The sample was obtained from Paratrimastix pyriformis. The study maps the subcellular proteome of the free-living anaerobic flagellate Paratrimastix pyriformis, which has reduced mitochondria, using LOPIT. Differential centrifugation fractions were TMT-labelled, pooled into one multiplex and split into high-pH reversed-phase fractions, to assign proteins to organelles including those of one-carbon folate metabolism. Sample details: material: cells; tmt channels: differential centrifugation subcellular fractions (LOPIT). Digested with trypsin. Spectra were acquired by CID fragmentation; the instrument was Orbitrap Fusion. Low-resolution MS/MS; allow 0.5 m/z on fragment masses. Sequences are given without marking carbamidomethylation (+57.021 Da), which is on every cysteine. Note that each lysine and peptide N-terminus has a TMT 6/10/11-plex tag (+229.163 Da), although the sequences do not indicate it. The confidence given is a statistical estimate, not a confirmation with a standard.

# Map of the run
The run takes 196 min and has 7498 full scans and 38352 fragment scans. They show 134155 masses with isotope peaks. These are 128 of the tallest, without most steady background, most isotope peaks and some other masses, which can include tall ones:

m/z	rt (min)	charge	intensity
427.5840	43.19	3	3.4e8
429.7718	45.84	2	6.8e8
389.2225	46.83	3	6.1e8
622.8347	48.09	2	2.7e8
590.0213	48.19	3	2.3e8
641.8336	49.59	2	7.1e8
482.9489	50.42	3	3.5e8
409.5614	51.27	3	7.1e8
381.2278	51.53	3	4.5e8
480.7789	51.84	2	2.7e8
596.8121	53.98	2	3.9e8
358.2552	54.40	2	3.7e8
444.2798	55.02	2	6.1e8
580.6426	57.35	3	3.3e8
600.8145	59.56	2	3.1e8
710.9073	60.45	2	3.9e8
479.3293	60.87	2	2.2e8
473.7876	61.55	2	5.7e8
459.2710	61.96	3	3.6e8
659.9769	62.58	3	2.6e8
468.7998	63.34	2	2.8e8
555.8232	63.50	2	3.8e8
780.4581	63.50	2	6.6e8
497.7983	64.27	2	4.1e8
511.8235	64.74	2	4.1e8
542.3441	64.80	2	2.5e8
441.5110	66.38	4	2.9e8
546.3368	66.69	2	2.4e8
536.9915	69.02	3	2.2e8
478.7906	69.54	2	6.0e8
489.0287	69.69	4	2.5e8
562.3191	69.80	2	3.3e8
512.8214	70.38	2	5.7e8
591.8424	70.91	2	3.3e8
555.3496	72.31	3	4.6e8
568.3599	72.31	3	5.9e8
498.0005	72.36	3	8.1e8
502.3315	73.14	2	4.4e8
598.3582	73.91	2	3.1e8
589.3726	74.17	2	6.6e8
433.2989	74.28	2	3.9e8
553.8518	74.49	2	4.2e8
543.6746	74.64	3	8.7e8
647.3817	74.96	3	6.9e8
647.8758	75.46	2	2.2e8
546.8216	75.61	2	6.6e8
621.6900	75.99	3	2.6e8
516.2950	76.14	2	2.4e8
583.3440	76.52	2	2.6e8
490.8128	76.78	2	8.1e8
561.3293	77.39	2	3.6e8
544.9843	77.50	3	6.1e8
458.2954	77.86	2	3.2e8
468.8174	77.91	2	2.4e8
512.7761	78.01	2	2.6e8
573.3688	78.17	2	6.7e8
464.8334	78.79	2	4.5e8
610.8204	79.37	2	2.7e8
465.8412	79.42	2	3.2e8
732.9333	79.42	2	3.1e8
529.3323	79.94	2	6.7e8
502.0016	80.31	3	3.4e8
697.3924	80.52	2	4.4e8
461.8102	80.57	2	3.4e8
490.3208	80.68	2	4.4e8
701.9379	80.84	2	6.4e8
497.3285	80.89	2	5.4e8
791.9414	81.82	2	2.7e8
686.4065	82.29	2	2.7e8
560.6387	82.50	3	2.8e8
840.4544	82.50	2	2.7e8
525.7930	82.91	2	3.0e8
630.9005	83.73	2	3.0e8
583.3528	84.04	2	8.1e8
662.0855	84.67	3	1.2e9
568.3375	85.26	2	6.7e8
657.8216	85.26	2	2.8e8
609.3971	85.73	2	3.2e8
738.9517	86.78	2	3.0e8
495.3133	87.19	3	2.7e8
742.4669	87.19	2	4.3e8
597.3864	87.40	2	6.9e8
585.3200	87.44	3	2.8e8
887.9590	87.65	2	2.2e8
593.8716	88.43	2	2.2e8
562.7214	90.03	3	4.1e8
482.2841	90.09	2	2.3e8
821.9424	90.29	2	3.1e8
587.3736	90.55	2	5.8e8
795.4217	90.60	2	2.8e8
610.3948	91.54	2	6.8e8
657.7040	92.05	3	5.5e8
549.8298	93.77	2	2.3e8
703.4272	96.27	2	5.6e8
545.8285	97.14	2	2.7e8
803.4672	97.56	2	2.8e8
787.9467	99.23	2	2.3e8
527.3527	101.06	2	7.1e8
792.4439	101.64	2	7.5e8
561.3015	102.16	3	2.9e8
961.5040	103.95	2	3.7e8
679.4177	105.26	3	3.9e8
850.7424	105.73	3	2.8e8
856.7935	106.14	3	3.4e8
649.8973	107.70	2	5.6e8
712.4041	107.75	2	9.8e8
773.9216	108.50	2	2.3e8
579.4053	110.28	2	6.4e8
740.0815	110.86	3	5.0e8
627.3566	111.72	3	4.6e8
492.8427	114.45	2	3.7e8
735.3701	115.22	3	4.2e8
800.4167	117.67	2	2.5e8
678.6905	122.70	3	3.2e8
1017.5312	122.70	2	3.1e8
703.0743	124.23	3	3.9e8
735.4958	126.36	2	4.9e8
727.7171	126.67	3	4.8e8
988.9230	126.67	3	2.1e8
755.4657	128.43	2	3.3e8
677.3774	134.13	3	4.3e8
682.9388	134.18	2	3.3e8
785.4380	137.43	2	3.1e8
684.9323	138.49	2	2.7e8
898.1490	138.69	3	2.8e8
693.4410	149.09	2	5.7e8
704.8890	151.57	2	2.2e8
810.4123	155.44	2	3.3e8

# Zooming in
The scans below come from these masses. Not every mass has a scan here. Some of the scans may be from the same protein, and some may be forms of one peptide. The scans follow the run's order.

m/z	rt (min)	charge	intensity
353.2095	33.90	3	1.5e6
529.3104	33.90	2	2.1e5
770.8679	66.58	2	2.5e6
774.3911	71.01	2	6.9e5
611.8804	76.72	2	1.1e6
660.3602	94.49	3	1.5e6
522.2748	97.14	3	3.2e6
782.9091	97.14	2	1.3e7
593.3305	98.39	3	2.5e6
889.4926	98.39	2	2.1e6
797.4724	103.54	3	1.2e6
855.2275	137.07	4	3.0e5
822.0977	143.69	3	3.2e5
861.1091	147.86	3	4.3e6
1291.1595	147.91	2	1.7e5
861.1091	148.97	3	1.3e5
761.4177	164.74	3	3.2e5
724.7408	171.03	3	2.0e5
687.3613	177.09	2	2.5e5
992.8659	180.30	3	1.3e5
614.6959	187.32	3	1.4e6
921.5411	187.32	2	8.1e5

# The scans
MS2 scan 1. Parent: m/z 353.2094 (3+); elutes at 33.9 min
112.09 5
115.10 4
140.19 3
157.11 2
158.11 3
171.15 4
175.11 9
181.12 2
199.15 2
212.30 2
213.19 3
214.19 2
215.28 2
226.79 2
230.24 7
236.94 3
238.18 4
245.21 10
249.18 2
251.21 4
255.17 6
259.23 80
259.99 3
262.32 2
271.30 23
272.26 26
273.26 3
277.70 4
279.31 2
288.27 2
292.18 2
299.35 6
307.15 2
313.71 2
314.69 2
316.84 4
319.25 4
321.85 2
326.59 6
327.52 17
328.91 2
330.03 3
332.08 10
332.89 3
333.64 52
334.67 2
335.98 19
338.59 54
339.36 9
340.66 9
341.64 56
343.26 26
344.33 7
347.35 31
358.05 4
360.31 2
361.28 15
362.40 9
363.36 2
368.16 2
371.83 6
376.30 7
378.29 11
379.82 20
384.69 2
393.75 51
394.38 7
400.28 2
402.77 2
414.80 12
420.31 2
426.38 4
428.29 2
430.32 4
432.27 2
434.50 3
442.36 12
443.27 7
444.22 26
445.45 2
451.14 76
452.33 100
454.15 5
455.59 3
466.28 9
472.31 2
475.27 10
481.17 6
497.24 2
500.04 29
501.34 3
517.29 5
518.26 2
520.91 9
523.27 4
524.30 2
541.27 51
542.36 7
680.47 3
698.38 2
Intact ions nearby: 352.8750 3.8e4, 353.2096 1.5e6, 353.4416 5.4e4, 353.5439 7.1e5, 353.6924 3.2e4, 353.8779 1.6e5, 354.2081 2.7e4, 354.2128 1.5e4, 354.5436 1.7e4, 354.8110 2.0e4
Suggested sequence: MRPTAPR, 95%
Fragment matches:
175.11: y1
259.23: b2(2+)
271.30: y5(2+)
272.26: y2
343.26: y3
347.35: parent-H2O(3+)
361.28: b1
393.75: b5(2+)
442.36: b6(2+)
444.22: y4
517.29: b2
518.26: b2 M+1
541.27: y5
542.36: y5 M+1

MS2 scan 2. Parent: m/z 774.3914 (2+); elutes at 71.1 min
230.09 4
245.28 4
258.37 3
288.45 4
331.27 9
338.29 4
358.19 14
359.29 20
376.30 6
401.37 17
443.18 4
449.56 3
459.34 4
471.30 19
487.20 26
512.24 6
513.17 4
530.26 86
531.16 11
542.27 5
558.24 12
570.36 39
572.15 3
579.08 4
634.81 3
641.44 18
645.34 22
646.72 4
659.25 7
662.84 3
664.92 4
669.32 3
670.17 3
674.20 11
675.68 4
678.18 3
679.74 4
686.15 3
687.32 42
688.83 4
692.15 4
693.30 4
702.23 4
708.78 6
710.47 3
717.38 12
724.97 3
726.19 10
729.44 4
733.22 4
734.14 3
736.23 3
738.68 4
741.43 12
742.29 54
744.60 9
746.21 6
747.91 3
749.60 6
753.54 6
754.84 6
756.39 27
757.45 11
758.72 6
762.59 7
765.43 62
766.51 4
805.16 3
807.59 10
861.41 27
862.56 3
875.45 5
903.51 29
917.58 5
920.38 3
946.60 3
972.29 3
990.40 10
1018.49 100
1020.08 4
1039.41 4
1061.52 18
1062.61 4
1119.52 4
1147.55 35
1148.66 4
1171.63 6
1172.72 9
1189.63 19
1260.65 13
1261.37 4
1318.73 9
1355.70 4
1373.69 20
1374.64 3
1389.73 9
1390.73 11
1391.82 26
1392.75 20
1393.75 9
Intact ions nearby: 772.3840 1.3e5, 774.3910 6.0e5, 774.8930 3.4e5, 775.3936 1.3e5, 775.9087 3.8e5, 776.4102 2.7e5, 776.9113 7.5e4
Suggested sequence: EQAESEDELLR, 99%
Fragment matches:
331.27: a1
359.29: b1
401.37: y3
459.34: a2
487.20: b2
530.26: a3 or y4
558.24: b3
645.34: y5
669.32: b4-H2O
687.32: b4
756.39: b5-H2O or y6-H2O
765.43: parent-H2O(2+)
861.41: y7
862.56: y7 M+1
875.45: a6
903.51: b6
990.40: y8
1018.49: b7
1061.52: y9
1062.61: y9 M+1
1119.52: a8
1147.55: b8
1148.66: b8 M+1
1171.63: y10-H2O
1189.63: y10
1260.65: b9
1355.70: b10-H2O
1373.69: b10
1374.64: b10 M+1

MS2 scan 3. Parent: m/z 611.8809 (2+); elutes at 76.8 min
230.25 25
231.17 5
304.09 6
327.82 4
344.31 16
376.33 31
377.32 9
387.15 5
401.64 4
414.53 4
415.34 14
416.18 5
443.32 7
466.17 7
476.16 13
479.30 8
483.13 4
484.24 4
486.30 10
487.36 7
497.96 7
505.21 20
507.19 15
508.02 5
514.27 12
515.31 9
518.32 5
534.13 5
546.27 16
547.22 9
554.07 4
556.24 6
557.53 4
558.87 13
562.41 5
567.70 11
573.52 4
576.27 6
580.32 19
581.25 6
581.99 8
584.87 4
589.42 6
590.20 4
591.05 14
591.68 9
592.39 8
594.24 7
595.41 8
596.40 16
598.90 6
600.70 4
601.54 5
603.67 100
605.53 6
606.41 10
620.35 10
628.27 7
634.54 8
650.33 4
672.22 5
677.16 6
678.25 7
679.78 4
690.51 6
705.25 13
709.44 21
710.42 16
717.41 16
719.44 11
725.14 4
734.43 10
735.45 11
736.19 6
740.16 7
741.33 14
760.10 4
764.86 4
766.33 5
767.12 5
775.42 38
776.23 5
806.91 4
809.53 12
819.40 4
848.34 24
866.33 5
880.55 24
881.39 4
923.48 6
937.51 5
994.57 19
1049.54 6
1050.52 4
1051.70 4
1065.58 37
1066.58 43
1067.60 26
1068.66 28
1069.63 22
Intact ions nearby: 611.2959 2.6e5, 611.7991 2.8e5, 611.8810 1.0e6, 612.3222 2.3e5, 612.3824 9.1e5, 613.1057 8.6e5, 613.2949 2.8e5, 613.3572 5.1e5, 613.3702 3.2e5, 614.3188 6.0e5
Suggested sequence: GGAVYGLK, 70%
Fragment matches:
344.31: b2
376.33: y1
377.32: y1 M+1
415.34: b3
416.18: b3 M+1
514.27: b4
546.27: y3
709.44: y4
734.43: b6

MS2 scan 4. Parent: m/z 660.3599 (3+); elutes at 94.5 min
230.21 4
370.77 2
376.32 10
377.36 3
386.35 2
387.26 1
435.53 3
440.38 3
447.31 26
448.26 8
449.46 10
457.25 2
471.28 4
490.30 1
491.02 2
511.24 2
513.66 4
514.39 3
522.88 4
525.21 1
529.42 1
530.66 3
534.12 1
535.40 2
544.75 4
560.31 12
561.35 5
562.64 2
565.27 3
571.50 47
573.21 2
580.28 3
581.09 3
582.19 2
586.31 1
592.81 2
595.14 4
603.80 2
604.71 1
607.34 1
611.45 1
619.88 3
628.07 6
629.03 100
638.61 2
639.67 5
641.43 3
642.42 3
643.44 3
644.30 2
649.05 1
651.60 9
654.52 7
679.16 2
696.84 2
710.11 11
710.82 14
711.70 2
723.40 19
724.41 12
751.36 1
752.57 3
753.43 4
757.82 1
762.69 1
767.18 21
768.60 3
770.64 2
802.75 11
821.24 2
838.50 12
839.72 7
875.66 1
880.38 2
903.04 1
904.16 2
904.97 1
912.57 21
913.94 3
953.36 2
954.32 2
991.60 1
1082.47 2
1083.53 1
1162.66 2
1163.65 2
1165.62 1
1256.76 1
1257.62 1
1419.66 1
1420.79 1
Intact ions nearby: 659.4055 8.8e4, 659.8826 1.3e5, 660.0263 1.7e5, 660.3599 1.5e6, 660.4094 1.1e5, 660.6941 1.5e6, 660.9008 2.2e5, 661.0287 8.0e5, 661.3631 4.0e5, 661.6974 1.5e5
Suggested sequence: RPVWEEDDYLAK, 99%
Fragment matches:
376.32: y1
377.36: y1 M+1
386.35: b1
447.31: y2
448.26: y2 M+1
449.46: b5(2+)
560.31: y3
561.35: y3 M+1
565.27: b3-NH3
571.50: b7(2+)
619.88: b8-H2O(2+)
629.03: b8(2+)
654.52: parent-H2O(3+)
710.82: b9(2+)
723.40: y4
724.41: y4 M+1
767.18: b10(2+)
768.60: b4
802.75: b11(2+)
838.50: y5

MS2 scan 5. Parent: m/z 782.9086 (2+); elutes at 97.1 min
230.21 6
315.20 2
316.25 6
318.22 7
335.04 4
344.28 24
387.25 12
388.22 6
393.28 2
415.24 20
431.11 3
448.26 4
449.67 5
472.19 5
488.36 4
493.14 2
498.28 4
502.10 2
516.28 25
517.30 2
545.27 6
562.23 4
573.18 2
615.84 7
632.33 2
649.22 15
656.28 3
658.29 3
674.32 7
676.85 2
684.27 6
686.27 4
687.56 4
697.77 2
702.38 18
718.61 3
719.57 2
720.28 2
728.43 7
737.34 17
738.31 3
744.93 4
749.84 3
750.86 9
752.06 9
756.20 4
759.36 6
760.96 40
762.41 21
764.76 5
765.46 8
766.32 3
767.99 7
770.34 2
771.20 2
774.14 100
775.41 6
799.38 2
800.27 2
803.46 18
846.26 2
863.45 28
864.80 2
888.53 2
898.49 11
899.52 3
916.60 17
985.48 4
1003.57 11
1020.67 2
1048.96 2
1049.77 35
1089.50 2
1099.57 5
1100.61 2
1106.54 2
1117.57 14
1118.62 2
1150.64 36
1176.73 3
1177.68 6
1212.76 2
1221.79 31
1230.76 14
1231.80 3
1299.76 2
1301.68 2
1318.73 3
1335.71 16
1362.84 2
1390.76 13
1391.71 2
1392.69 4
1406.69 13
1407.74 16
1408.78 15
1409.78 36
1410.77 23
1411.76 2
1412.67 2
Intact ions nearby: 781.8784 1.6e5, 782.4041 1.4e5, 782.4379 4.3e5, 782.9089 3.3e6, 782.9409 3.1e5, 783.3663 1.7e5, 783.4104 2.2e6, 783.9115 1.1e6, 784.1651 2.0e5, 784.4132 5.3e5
Suggested sequence: NATWTLSNLCR, 99%
Fragment matches:
316.25: a1
318.22: y2-NH3
335.04: y2
344.28: b1
387.25: a2
415.24: b2
448.26: y3
488.36: a3
498.28: b3-H2O
516.28: b3
517.30: b3 M+1
545.27: y4-NH3
562.23: y4
632.33: y5-NH3
649.22: y5
674.32: a4
702.38: b4
762.41: y6
774.14: parent-H2O(2+)
775.41: a5
803.46: b5
863.45: y7
888.53: a6
898.49: b6-H2O
916.60: b6
985.48: b7-H2O
1003.57: b7
1049.77: y8
1099.57: b8-H2O
1117.57: b8
1118.62: b8 M+1
1150.64: y9
1221.79: y10
1230.76: b9
1231.80: b9 M+1
1390.76: b10
1391.71: b10 M+1

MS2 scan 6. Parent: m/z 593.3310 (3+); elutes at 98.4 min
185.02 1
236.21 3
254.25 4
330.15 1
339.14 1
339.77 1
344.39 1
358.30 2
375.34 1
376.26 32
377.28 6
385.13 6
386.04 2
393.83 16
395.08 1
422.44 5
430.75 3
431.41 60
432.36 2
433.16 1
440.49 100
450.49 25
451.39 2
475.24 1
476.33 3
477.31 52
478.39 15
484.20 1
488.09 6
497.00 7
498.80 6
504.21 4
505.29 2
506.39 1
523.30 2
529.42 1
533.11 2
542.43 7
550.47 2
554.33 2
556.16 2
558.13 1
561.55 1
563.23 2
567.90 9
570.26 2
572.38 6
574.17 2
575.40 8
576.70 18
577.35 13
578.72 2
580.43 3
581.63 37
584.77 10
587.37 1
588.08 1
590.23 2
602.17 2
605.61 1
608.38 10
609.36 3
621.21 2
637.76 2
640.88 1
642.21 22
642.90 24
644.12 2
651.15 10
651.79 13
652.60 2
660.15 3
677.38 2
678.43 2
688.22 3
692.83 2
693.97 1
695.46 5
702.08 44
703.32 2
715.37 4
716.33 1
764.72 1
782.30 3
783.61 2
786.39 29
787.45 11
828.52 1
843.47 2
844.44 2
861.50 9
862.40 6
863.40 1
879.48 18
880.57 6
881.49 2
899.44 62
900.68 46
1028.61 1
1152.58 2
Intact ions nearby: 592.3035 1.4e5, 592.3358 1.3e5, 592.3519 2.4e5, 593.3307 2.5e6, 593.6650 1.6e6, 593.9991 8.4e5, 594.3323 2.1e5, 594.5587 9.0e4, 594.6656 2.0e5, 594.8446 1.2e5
Suggested sequence: EQDIALPSSMTK, 99%
Fragment matches:
376.26: y1
377.28: y1 M+1
393.83: b5(2+)
431.41: y6-H2O(2+)
440.49: y6(2+)
450.49: b6(2+)
477.31: y2
478.39: y2 M+1
497.00: y7(2+)
498.80: b7(2+)
542.43: b8(2+)
576.70: b9-H2O(2+)
608.38: y3
609.36: y3 M+1
642.21: b10-H2O(2+)
651.79: b10(2+)
692.83: b11-H2O(2+)
695.46: y4
702.08: b11(2+)
715.37: b4
716.33: b4 M+1
782.30: y5
786.39: b5
787.45: b5 M+1
861.50: y6-H2O
879.48: y6
880.57: y6 M+1
899.44: b6

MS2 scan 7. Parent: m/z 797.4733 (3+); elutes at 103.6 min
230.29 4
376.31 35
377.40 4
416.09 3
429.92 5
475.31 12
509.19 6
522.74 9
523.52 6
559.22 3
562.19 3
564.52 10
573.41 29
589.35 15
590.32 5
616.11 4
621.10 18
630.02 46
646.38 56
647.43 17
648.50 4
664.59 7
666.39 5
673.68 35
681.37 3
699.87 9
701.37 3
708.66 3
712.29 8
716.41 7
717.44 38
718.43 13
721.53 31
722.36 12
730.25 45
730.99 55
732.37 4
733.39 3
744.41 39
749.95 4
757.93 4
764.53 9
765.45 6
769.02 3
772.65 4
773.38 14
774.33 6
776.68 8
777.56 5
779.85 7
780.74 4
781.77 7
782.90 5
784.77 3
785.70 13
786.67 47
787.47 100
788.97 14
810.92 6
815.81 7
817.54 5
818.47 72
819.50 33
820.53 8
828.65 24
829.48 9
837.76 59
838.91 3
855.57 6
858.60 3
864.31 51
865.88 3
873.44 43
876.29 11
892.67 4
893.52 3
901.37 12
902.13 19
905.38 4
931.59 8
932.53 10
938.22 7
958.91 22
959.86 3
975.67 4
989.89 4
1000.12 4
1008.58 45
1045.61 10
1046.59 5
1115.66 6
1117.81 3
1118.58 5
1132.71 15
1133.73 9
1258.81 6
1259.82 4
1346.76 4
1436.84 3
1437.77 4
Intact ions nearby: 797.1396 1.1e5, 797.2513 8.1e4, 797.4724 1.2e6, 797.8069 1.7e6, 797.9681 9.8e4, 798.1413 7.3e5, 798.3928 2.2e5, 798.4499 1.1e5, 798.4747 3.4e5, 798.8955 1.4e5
Suggested sequence: KEAAWTISNITAGNVK, 99%
Fragment matches:
376.31: y1
377.40: y1 M+1
475.31: y2
522.74: b5(2+)
573.41: b6(2+)
589.35: y3
590.32: y3 M+1
630.02: b7(2+)
646.38: y4
647.43: y4 M+1
673.68: b8(2+) or y11(2+)
716.41: b2
717.44: y5
718.43: y5 M+1
721.53: b9-H2O(2+)
730.25: b9(2+)
786.67: b10(2+)
787.47: b3
818.47: y6
819.50: y6 M+1
828.65: b11-H2O(2+)
837.76: b11(2+) or y14(2+)
858.60: b4
873.44: b12(2+)
901.37: b13(2+)
931.59: y7
958.91: b14(2+)
1045.61: y8
1046.59: y8 M+1
1132.71: y9
1133.73: y9 M+1
1258.81: b7
1259.82: b7 M+1
1346.76: y11

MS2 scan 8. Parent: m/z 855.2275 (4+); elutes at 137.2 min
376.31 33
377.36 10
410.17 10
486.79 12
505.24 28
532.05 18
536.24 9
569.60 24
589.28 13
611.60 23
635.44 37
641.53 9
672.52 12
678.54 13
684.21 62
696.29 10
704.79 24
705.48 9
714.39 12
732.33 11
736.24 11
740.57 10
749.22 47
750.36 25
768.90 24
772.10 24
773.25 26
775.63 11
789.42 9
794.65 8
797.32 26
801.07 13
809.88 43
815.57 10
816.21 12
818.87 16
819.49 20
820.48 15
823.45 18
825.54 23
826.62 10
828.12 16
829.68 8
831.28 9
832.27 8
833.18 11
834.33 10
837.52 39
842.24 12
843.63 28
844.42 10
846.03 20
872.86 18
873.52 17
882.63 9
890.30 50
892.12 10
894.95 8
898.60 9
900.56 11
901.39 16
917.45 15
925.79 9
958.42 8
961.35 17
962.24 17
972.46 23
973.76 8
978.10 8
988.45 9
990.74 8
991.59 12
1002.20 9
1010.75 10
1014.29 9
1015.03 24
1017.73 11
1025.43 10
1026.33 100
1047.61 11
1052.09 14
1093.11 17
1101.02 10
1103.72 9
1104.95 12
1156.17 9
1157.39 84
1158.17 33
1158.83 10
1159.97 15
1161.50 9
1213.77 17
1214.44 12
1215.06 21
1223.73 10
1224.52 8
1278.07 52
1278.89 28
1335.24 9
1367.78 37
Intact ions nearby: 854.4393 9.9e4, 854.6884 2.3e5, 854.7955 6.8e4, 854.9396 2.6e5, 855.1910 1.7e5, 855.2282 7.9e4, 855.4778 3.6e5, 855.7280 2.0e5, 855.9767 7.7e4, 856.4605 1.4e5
Suggested sequence: KLANLPTLVQGLGSAEPAVQFECCK, 98%
Fragment matches:
376.31: y1
377.36: y1 M+1
536.24: y2
672.52: a2
696.29: y3
749.22: y10(2+)
825.54: y4
826.62: y4 M+1
828.12: y12(2+)
882.63: b13(2+)
972.46: y5
1026.33: b16(2+)
1159.97: b19(2+)
1223.73: b20(2+)
1367.78: y9

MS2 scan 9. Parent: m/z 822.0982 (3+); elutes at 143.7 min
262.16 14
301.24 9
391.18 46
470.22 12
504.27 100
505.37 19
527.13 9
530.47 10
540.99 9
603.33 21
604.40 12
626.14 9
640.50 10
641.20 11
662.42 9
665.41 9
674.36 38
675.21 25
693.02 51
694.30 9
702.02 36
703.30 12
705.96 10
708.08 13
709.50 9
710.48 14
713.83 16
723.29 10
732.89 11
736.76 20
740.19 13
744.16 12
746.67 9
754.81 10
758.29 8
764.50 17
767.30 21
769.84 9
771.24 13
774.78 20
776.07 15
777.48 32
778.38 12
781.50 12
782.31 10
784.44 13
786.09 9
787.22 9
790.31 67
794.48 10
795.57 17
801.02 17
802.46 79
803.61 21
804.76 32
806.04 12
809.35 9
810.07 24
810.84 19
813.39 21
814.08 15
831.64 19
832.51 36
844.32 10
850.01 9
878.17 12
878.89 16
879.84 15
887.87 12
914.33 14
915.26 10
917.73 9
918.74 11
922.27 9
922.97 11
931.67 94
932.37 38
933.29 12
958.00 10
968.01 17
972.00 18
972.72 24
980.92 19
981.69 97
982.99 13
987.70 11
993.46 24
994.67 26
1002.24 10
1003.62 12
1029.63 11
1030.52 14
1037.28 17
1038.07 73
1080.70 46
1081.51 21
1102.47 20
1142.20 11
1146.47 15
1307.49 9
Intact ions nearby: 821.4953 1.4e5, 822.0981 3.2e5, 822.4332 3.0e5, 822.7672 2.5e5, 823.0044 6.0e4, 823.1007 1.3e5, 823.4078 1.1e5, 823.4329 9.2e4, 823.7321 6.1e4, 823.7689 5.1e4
Suggested sequence: ALSYLTDSPEENIQAVIESR, 99%
Fragment matches:
262.16: y2
301.24: b1
391.18: y3
504.27: y4
505.37: y4 M+1
603.33: y5
674.36: y6
693.02: y12(2+)
777.48: b5
778.38: b5 M+1
784.44: y7-H2O
802.46: y7
803.61: y7 M+1
844.32: y15(2+)
931.67: b15(2+)
980.92: b16(2+)
993.46: b7
1029.63: y9
1080.70: b8
1081.51: b8 M+1

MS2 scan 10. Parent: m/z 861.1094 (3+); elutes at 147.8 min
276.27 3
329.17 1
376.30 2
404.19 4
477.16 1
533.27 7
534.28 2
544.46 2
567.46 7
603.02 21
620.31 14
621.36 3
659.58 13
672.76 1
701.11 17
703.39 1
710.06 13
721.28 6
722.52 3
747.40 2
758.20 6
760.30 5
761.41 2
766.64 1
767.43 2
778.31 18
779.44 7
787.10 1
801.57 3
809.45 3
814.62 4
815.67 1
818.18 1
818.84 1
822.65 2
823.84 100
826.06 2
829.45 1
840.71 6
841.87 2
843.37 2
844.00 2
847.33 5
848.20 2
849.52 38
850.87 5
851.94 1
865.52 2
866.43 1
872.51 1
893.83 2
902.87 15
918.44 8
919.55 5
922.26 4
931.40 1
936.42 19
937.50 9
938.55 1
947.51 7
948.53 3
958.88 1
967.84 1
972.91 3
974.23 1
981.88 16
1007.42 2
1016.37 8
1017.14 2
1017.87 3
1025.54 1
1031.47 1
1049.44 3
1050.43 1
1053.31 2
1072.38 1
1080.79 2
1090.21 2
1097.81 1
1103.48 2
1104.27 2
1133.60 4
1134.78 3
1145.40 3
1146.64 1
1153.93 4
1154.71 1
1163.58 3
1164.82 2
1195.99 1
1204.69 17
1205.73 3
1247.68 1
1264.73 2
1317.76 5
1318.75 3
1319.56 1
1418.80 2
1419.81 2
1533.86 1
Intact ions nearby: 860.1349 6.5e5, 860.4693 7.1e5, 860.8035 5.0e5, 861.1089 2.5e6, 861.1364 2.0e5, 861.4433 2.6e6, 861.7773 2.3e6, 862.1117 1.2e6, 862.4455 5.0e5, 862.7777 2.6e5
Suggested sequence: LQFEAEWALTNIASGTSEQTR, 99%
Fragment matches:
276.27: y2
404.19: y3
533.27: y4
534.28: y4 M+1
603.02: b8(2+)
620.31: y5
621.36: y5 M+1
659.58: b9(2+)
701.11: b10-H2O(2+)
710.06: b10(2+)
721.28: y6
747.40: b4
760.30: y7-H2O
761.41: y7-H2O M+1
778.31: y7
779.44: y7 M+1
814.62: b12-H2O(2+)
823.84: b12(2+)
847.33: y8-H2O
848.20: y8-H2O M+1
902.87: b14(2+)
918.44: y9-H2O or y17(2+)
936.42: y9
937.50: y9 M+1
947.51: b6
948.53: b6 M+1
981.88: b16(2+)
1049.44: y10
1050.43: y10 M+1
1133.60: b7
1134.78: b7 M+1
1163.58: y11
1204.69: b8
1205.73: b8 M+1
1264.73: y12
1317.76: b9
1318.75: b9 M+1
1418.80: b10
1419.81: b10 M+1

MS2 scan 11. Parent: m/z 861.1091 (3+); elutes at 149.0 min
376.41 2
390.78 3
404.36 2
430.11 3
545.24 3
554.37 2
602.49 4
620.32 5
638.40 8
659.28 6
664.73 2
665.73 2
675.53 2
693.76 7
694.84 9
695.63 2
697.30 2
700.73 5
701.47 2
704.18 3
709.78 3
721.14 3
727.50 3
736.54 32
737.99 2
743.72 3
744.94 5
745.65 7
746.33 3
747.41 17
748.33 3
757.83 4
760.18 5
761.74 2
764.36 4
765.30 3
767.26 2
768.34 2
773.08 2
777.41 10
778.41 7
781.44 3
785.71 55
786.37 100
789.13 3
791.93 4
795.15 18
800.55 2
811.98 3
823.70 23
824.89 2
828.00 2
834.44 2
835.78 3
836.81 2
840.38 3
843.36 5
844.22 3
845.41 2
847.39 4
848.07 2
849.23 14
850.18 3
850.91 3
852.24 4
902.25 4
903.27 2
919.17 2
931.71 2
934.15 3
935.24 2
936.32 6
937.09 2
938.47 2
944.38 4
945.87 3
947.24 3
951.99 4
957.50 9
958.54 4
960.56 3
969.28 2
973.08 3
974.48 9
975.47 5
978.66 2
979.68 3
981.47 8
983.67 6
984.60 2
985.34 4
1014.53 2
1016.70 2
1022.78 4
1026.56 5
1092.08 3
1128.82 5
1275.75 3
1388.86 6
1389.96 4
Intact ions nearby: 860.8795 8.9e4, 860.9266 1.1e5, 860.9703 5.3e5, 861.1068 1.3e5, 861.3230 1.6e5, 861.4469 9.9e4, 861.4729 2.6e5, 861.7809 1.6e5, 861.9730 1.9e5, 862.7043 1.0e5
Same precursor as scan 10. Shared peaks include that scan's b4, b12(2+), b16(2+), y3 and y5.
Suggested sequence: LQFEAEWALTNIASGTSEQTR, 90%
Fragment matches:
404.36: y3
620.32: y5
747.41: b4
748.33: b4 M+1
823.70: b12(2+)
981.47: b16(2+)

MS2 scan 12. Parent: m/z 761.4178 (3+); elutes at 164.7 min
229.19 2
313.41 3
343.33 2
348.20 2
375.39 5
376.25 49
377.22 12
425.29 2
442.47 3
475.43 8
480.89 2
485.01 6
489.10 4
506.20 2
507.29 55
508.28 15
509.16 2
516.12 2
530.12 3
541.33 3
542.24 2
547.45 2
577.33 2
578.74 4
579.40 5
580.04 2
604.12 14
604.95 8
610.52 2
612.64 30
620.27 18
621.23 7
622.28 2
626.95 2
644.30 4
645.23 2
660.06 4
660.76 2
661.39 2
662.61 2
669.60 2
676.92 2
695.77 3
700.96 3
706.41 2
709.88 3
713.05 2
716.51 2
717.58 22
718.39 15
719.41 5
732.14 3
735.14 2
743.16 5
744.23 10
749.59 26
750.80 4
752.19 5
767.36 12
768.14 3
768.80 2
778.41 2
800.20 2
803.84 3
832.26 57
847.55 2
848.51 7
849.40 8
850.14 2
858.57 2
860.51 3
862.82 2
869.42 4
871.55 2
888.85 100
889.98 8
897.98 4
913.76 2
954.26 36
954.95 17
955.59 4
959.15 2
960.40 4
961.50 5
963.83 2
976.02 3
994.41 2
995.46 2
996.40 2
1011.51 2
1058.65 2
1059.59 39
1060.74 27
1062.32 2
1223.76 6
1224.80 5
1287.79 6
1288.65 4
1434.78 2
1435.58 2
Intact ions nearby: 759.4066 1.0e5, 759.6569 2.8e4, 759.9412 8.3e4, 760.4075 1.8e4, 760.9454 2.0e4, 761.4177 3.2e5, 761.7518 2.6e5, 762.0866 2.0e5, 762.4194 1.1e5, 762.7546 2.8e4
Suggested sequence: IVVN[+0.9840]SGCVPMFVELMK, 95%
Fragment matches:
376.25: y1
377.22: y1 M+1
507.29: y2
508.28: y2 M+1
541.33: b3
612.64: y8(2+)
620.27: y3
621.23: y3 M+1
644.30: b10(2+)
717.58: b11(2+)
749.59: y4
767.36: b12(2+)
832.26: b13(2+)
848.51: y5
871.55: y13(2+)
888.85: b14(2+)
954.26: b15(2+)
960.40: b7
1059.59: b8
1060.74: b8 M+1
1223.76: y8
1224.80: y8 M+1
1287.79: b10
1288.65: b10 M+1
1434.78: b11
1435.58: b11 M+1

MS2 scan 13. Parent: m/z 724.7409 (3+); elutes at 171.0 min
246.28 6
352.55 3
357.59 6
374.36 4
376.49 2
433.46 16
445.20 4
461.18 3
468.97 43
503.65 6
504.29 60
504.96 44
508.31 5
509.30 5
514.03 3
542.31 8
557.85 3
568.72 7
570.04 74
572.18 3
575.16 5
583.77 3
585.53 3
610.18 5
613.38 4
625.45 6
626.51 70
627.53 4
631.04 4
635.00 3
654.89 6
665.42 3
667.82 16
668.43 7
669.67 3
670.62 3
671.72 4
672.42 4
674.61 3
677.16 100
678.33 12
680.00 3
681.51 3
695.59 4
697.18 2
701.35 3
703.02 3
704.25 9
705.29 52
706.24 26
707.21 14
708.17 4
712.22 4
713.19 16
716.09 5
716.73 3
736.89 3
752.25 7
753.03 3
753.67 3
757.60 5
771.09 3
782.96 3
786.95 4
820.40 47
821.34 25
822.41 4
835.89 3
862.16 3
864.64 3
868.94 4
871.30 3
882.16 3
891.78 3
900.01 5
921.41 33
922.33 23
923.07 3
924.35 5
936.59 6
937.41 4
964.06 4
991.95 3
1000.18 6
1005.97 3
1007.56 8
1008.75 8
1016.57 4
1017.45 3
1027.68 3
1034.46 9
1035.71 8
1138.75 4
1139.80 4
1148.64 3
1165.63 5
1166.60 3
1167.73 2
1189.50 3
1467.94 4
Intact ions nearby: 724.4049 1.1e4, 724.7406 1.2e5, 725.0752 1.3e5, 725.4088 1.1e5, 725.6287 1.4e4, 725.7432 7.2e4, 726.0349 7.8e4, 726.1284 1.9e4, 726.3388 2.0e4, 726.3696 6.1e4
Suggested sequence: AGALPLLAAMLTDPYAQAR, 99%
Fragment matches:
433.46: b7(2+)
445.20: y4
468.97: b8(2+)
504.29: b9(2+)
542.31: b4
570.04: b10(2+)
626.51: b11(2+)
667.82: b12-H2O(2+)
677.16: b12(2+)
705.29: y6
706.24: y6 M+1
820.40: y7
821.34: y7 M+1
921.41: y8
922.33: y8 M+1
1007.56: b9
1034.46: y9
1138.75: b10
1165.63: y10
1166.60: y10 M+1
1467.94: b13

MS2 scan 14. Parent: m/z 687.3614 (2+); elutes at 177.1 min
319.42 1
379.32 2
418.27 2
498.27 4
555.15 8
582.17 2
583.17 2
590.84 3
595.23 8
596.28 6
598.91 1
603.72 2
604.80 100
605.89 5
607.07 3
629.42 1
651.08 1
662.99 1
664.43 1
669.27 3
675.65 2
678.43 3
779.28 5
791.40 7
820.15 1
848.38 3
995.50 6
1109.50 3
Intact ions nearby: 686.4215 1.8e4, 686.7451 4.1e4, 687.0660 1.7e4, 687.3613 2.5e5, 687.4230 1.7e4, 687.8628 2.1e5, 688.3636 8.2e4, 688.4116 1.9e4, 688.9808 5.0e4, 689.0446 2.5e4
Suggested sequence: FSMPVGFNVF, 99%
Fragment matches:
583.17: y5
595.23: b3
678.43: parent-H2O(2+)
779.28: y7
791.40: b5
848.38: b6
995.50: b7
1109.50: b8

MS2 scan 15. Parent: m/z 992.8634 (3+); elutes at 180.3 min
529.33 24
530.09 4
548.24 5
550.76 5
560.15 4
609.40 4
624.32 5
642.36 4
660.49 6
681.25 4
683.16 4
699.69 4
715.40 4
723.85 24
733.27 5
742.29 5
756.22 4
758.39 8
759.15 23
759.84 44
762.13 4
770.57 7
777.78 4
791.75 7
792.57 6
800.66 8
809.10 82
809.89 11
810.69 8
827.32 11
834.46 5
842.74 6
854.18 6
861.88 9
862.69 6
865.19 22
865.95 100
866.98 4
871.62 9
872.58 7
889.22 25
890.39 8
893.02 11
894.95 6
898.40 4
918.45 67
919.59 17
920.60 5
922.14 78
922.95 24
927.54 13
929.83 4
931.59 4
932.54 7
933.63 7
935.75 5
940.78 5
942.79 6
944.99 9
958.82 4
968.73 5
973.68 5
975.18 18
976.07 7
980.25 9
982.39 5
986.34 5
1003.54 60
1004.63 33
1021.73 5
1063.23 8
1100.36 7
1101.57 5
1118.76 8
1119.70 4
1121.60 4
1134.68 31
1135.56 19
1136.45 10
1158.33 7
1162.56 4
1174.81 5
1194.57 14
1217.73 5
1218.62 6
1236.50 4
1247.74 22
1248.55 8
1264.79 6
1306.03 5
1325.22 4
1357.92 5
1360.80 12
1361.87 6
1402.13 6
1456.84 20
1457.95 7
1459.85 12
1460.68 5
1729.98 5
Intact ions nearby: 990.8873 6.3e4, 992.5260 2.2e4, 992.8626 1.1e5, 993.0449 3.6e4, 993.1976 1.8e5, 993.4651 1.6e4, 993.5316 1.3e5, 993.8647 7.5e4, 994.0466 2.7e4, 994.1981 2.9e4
Suggested sequence: FLENQASVVDGGAVLLMNPDEFLLR, 99%
Fragment matches:
723.85: b12(2+)
759.84: b13(2+)
809.10: b14(2+)
865.95: b15(2+)
871.62: y16-H2O(2+) or y7-H2O
922.14: b16(2+)
932.54: b6
1003.54: y8
1004.63: y8 M+1
1118.76: b8
1119.70: b8 M+1
1134.68: y9
1135.56: y9 M+1
1217.73: b9
1247.74: y10
1248.55: y10 M+1
1360.80: y11
1361.87: y11 M+1
1459.85: y12
1460.68: y12 M+1
1729.98: b15

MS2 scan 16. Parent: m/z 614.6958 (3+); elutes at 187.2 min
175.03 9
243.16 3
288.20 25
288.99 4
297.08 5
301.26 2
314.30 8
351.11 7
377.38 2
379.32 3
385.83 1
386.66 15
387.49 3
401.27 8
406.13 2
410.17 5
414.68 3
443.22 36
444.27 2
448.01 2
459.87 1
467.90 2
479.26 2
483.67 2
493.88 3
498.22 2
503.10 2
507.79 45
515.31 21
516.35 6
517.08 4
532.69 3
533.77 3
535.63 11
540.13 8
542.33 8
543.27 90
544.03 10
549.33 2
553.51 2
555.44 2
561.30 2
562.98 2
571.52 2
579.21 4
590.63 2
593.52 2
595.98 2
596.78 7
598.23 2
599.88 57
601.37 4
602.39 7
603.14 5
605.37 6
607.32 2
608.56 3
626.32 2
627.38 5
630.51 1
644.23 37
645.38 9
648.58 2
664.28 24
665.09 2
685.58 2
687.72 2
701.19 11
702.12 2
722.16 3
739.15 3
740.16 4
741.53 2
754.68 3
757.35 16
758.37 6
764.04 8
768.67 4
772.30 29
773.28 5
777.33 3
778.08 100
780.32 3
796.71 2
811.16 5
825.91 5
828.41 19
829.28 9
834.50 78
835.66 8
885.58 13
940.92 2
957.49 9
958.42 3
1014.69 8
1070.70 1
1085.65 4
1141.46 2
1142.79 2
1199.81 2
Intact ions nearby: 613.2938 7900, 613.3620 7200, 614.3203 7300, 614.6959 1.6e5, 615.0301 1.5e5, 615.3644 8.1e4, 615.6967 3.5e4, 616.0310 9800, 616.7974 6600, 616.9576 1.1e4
Suggested sequence: ICVVALEALENILR, 99%
Fragment matches:
175.03: y1
288.20: y2
386.66: b5(2+)
401.27: y3
414.68: y7(2+)
443.22: b6(2+)
479.26: y8(2+)
507.79: b7(2+)
515.31: y4
516.35: y4 M+1
535.63: y9(2+)
543.27: b8(2+)
571.52: y10(2+)
599.88: b9(2+)
602.39: b3
644.23: y5
645.38: y5 M+1
664.28: b10(2+)
701.19: b4
702.12: b4 M+1
757.35: y6
758.37: y6 M+1
772.30: b5
773.28: b5 M+1
778.08: b12(2+)
828.41: y7
829.28: y7 M+1
834.50: b13(2+)
885.58: b6
957.49: y8
958.42: y8 M+1
1014.69: b7
1085.65: b8

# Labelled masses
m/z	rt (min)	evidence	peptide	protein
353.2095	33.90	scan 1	MRPTAPR	Ribosome biogenesis regulatory protein (A0ABQ8U7W7)
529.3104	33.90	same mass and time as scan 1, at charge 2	MRPTAPR	Ribosome biogenesis regulatory protein (A0ABQ8U7W7)
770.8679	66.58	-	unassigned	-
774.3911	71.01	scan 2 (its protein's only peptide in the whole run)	EQAESEDELLR	Cyclin H (A0ABQ8UGF0) (rests on one peptide)
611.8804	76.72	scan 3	GGAVYGLK (uncertain)	Right handed beta helix domain-containing protein (A0ABQ8UN16), if the peptide is right
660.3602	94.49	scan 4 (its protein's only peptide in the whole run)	RPVWEEDDYLAK	Peptidyl-prolyl cis-trans isomerase E (A0ABQ8UI11) (rests on one peptide)
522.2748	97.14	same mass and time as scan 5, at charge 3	NATWTLSNLCR	Importin subunit alpha (A0ABQ8UV00)
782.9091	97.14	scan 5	NATWTLSNLCR	Importin subunit alpha (A0ABQ8UV00)
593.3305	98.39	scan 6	EQDIALPSSMTK	Ribosome biogenesis regulatory protein (A0ABQ8U7W7)
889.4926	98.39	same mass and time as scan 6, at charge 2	EQDIALPSSMTK	Ribosome biogenesis regulatory protein (A0ABQ8U7W7)
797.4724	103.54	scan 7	KEAAWTISNITAGNVK	Importin subunit alpha (A0ABQ8UV00)
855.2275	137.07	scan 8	KLANLPTLVQGLGSAEPAVQFECCK	Importin subunit alpha (A0ABQ8UV00)
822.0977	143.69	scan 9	ALSYLTDSPEENIQAVIESR	Importin subunit alpha (A0ABQ8UV00)
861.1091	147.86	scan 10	LQFEAEWALTNIASGTSEQTR	Importin subunit alpha (A0ABQ8UV00)
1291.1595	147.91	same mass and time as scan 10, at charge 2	LQFEAEWALTNIASGTSEQTR	Importin subunit alpha (A0ABQ8UV00)
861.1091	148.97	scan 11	LQFEAEWALTNIASGTSEQTR	Importin subunit alpha (A0ABQ8UV00)
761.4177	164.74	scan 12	IVVN[+0.9840]SGCVPMFVELMK	Importin subunit alpha (A0ABQ8UV00)
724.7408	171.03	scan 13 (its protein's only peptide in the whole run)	AGALPLLAAMLTDPYAQAR	Armadillo repeat-containing protein 8 (A0ABQ8U7G4) (rests on one peptide)
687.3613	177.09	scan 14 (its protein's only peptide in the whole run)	FSMPVGFNVF	Serine/threonine-protein phosphatase (A0ABQ8UJM1) (rests on one peptide)
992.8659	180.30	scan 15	FLENQASVVDGGAVLLMNPDEFLLR	Right handed beta helix domain-containing protein (A0ABQ8UN16)
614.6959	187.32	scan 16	ICVVALEALENILR	Importin subunit alpha (A0ABQ8UV00)
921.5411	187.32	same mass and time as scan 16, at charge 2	ICVVALEALENILR	Importin subunit alpha (A0ABQ8UV00)

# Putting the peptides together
- Scans 1 and 6: 2 peptides of Ribosome biogenesis regulatory protein (PAPYR_9648, A0ABQ8U7W7). These scans cover residues 1-7 and 116-127 of its 209 residues.
- Scans 5, 7, 8, 9, 10, 11, 12 and 16: 7 peptides of Importin subunit alpha (PAPYR_148, A0ABQ8UV00). These scans cover residues 74-98, 136-172, 224-234, 267-286, 346-361 and 428-441 of its 590 residues.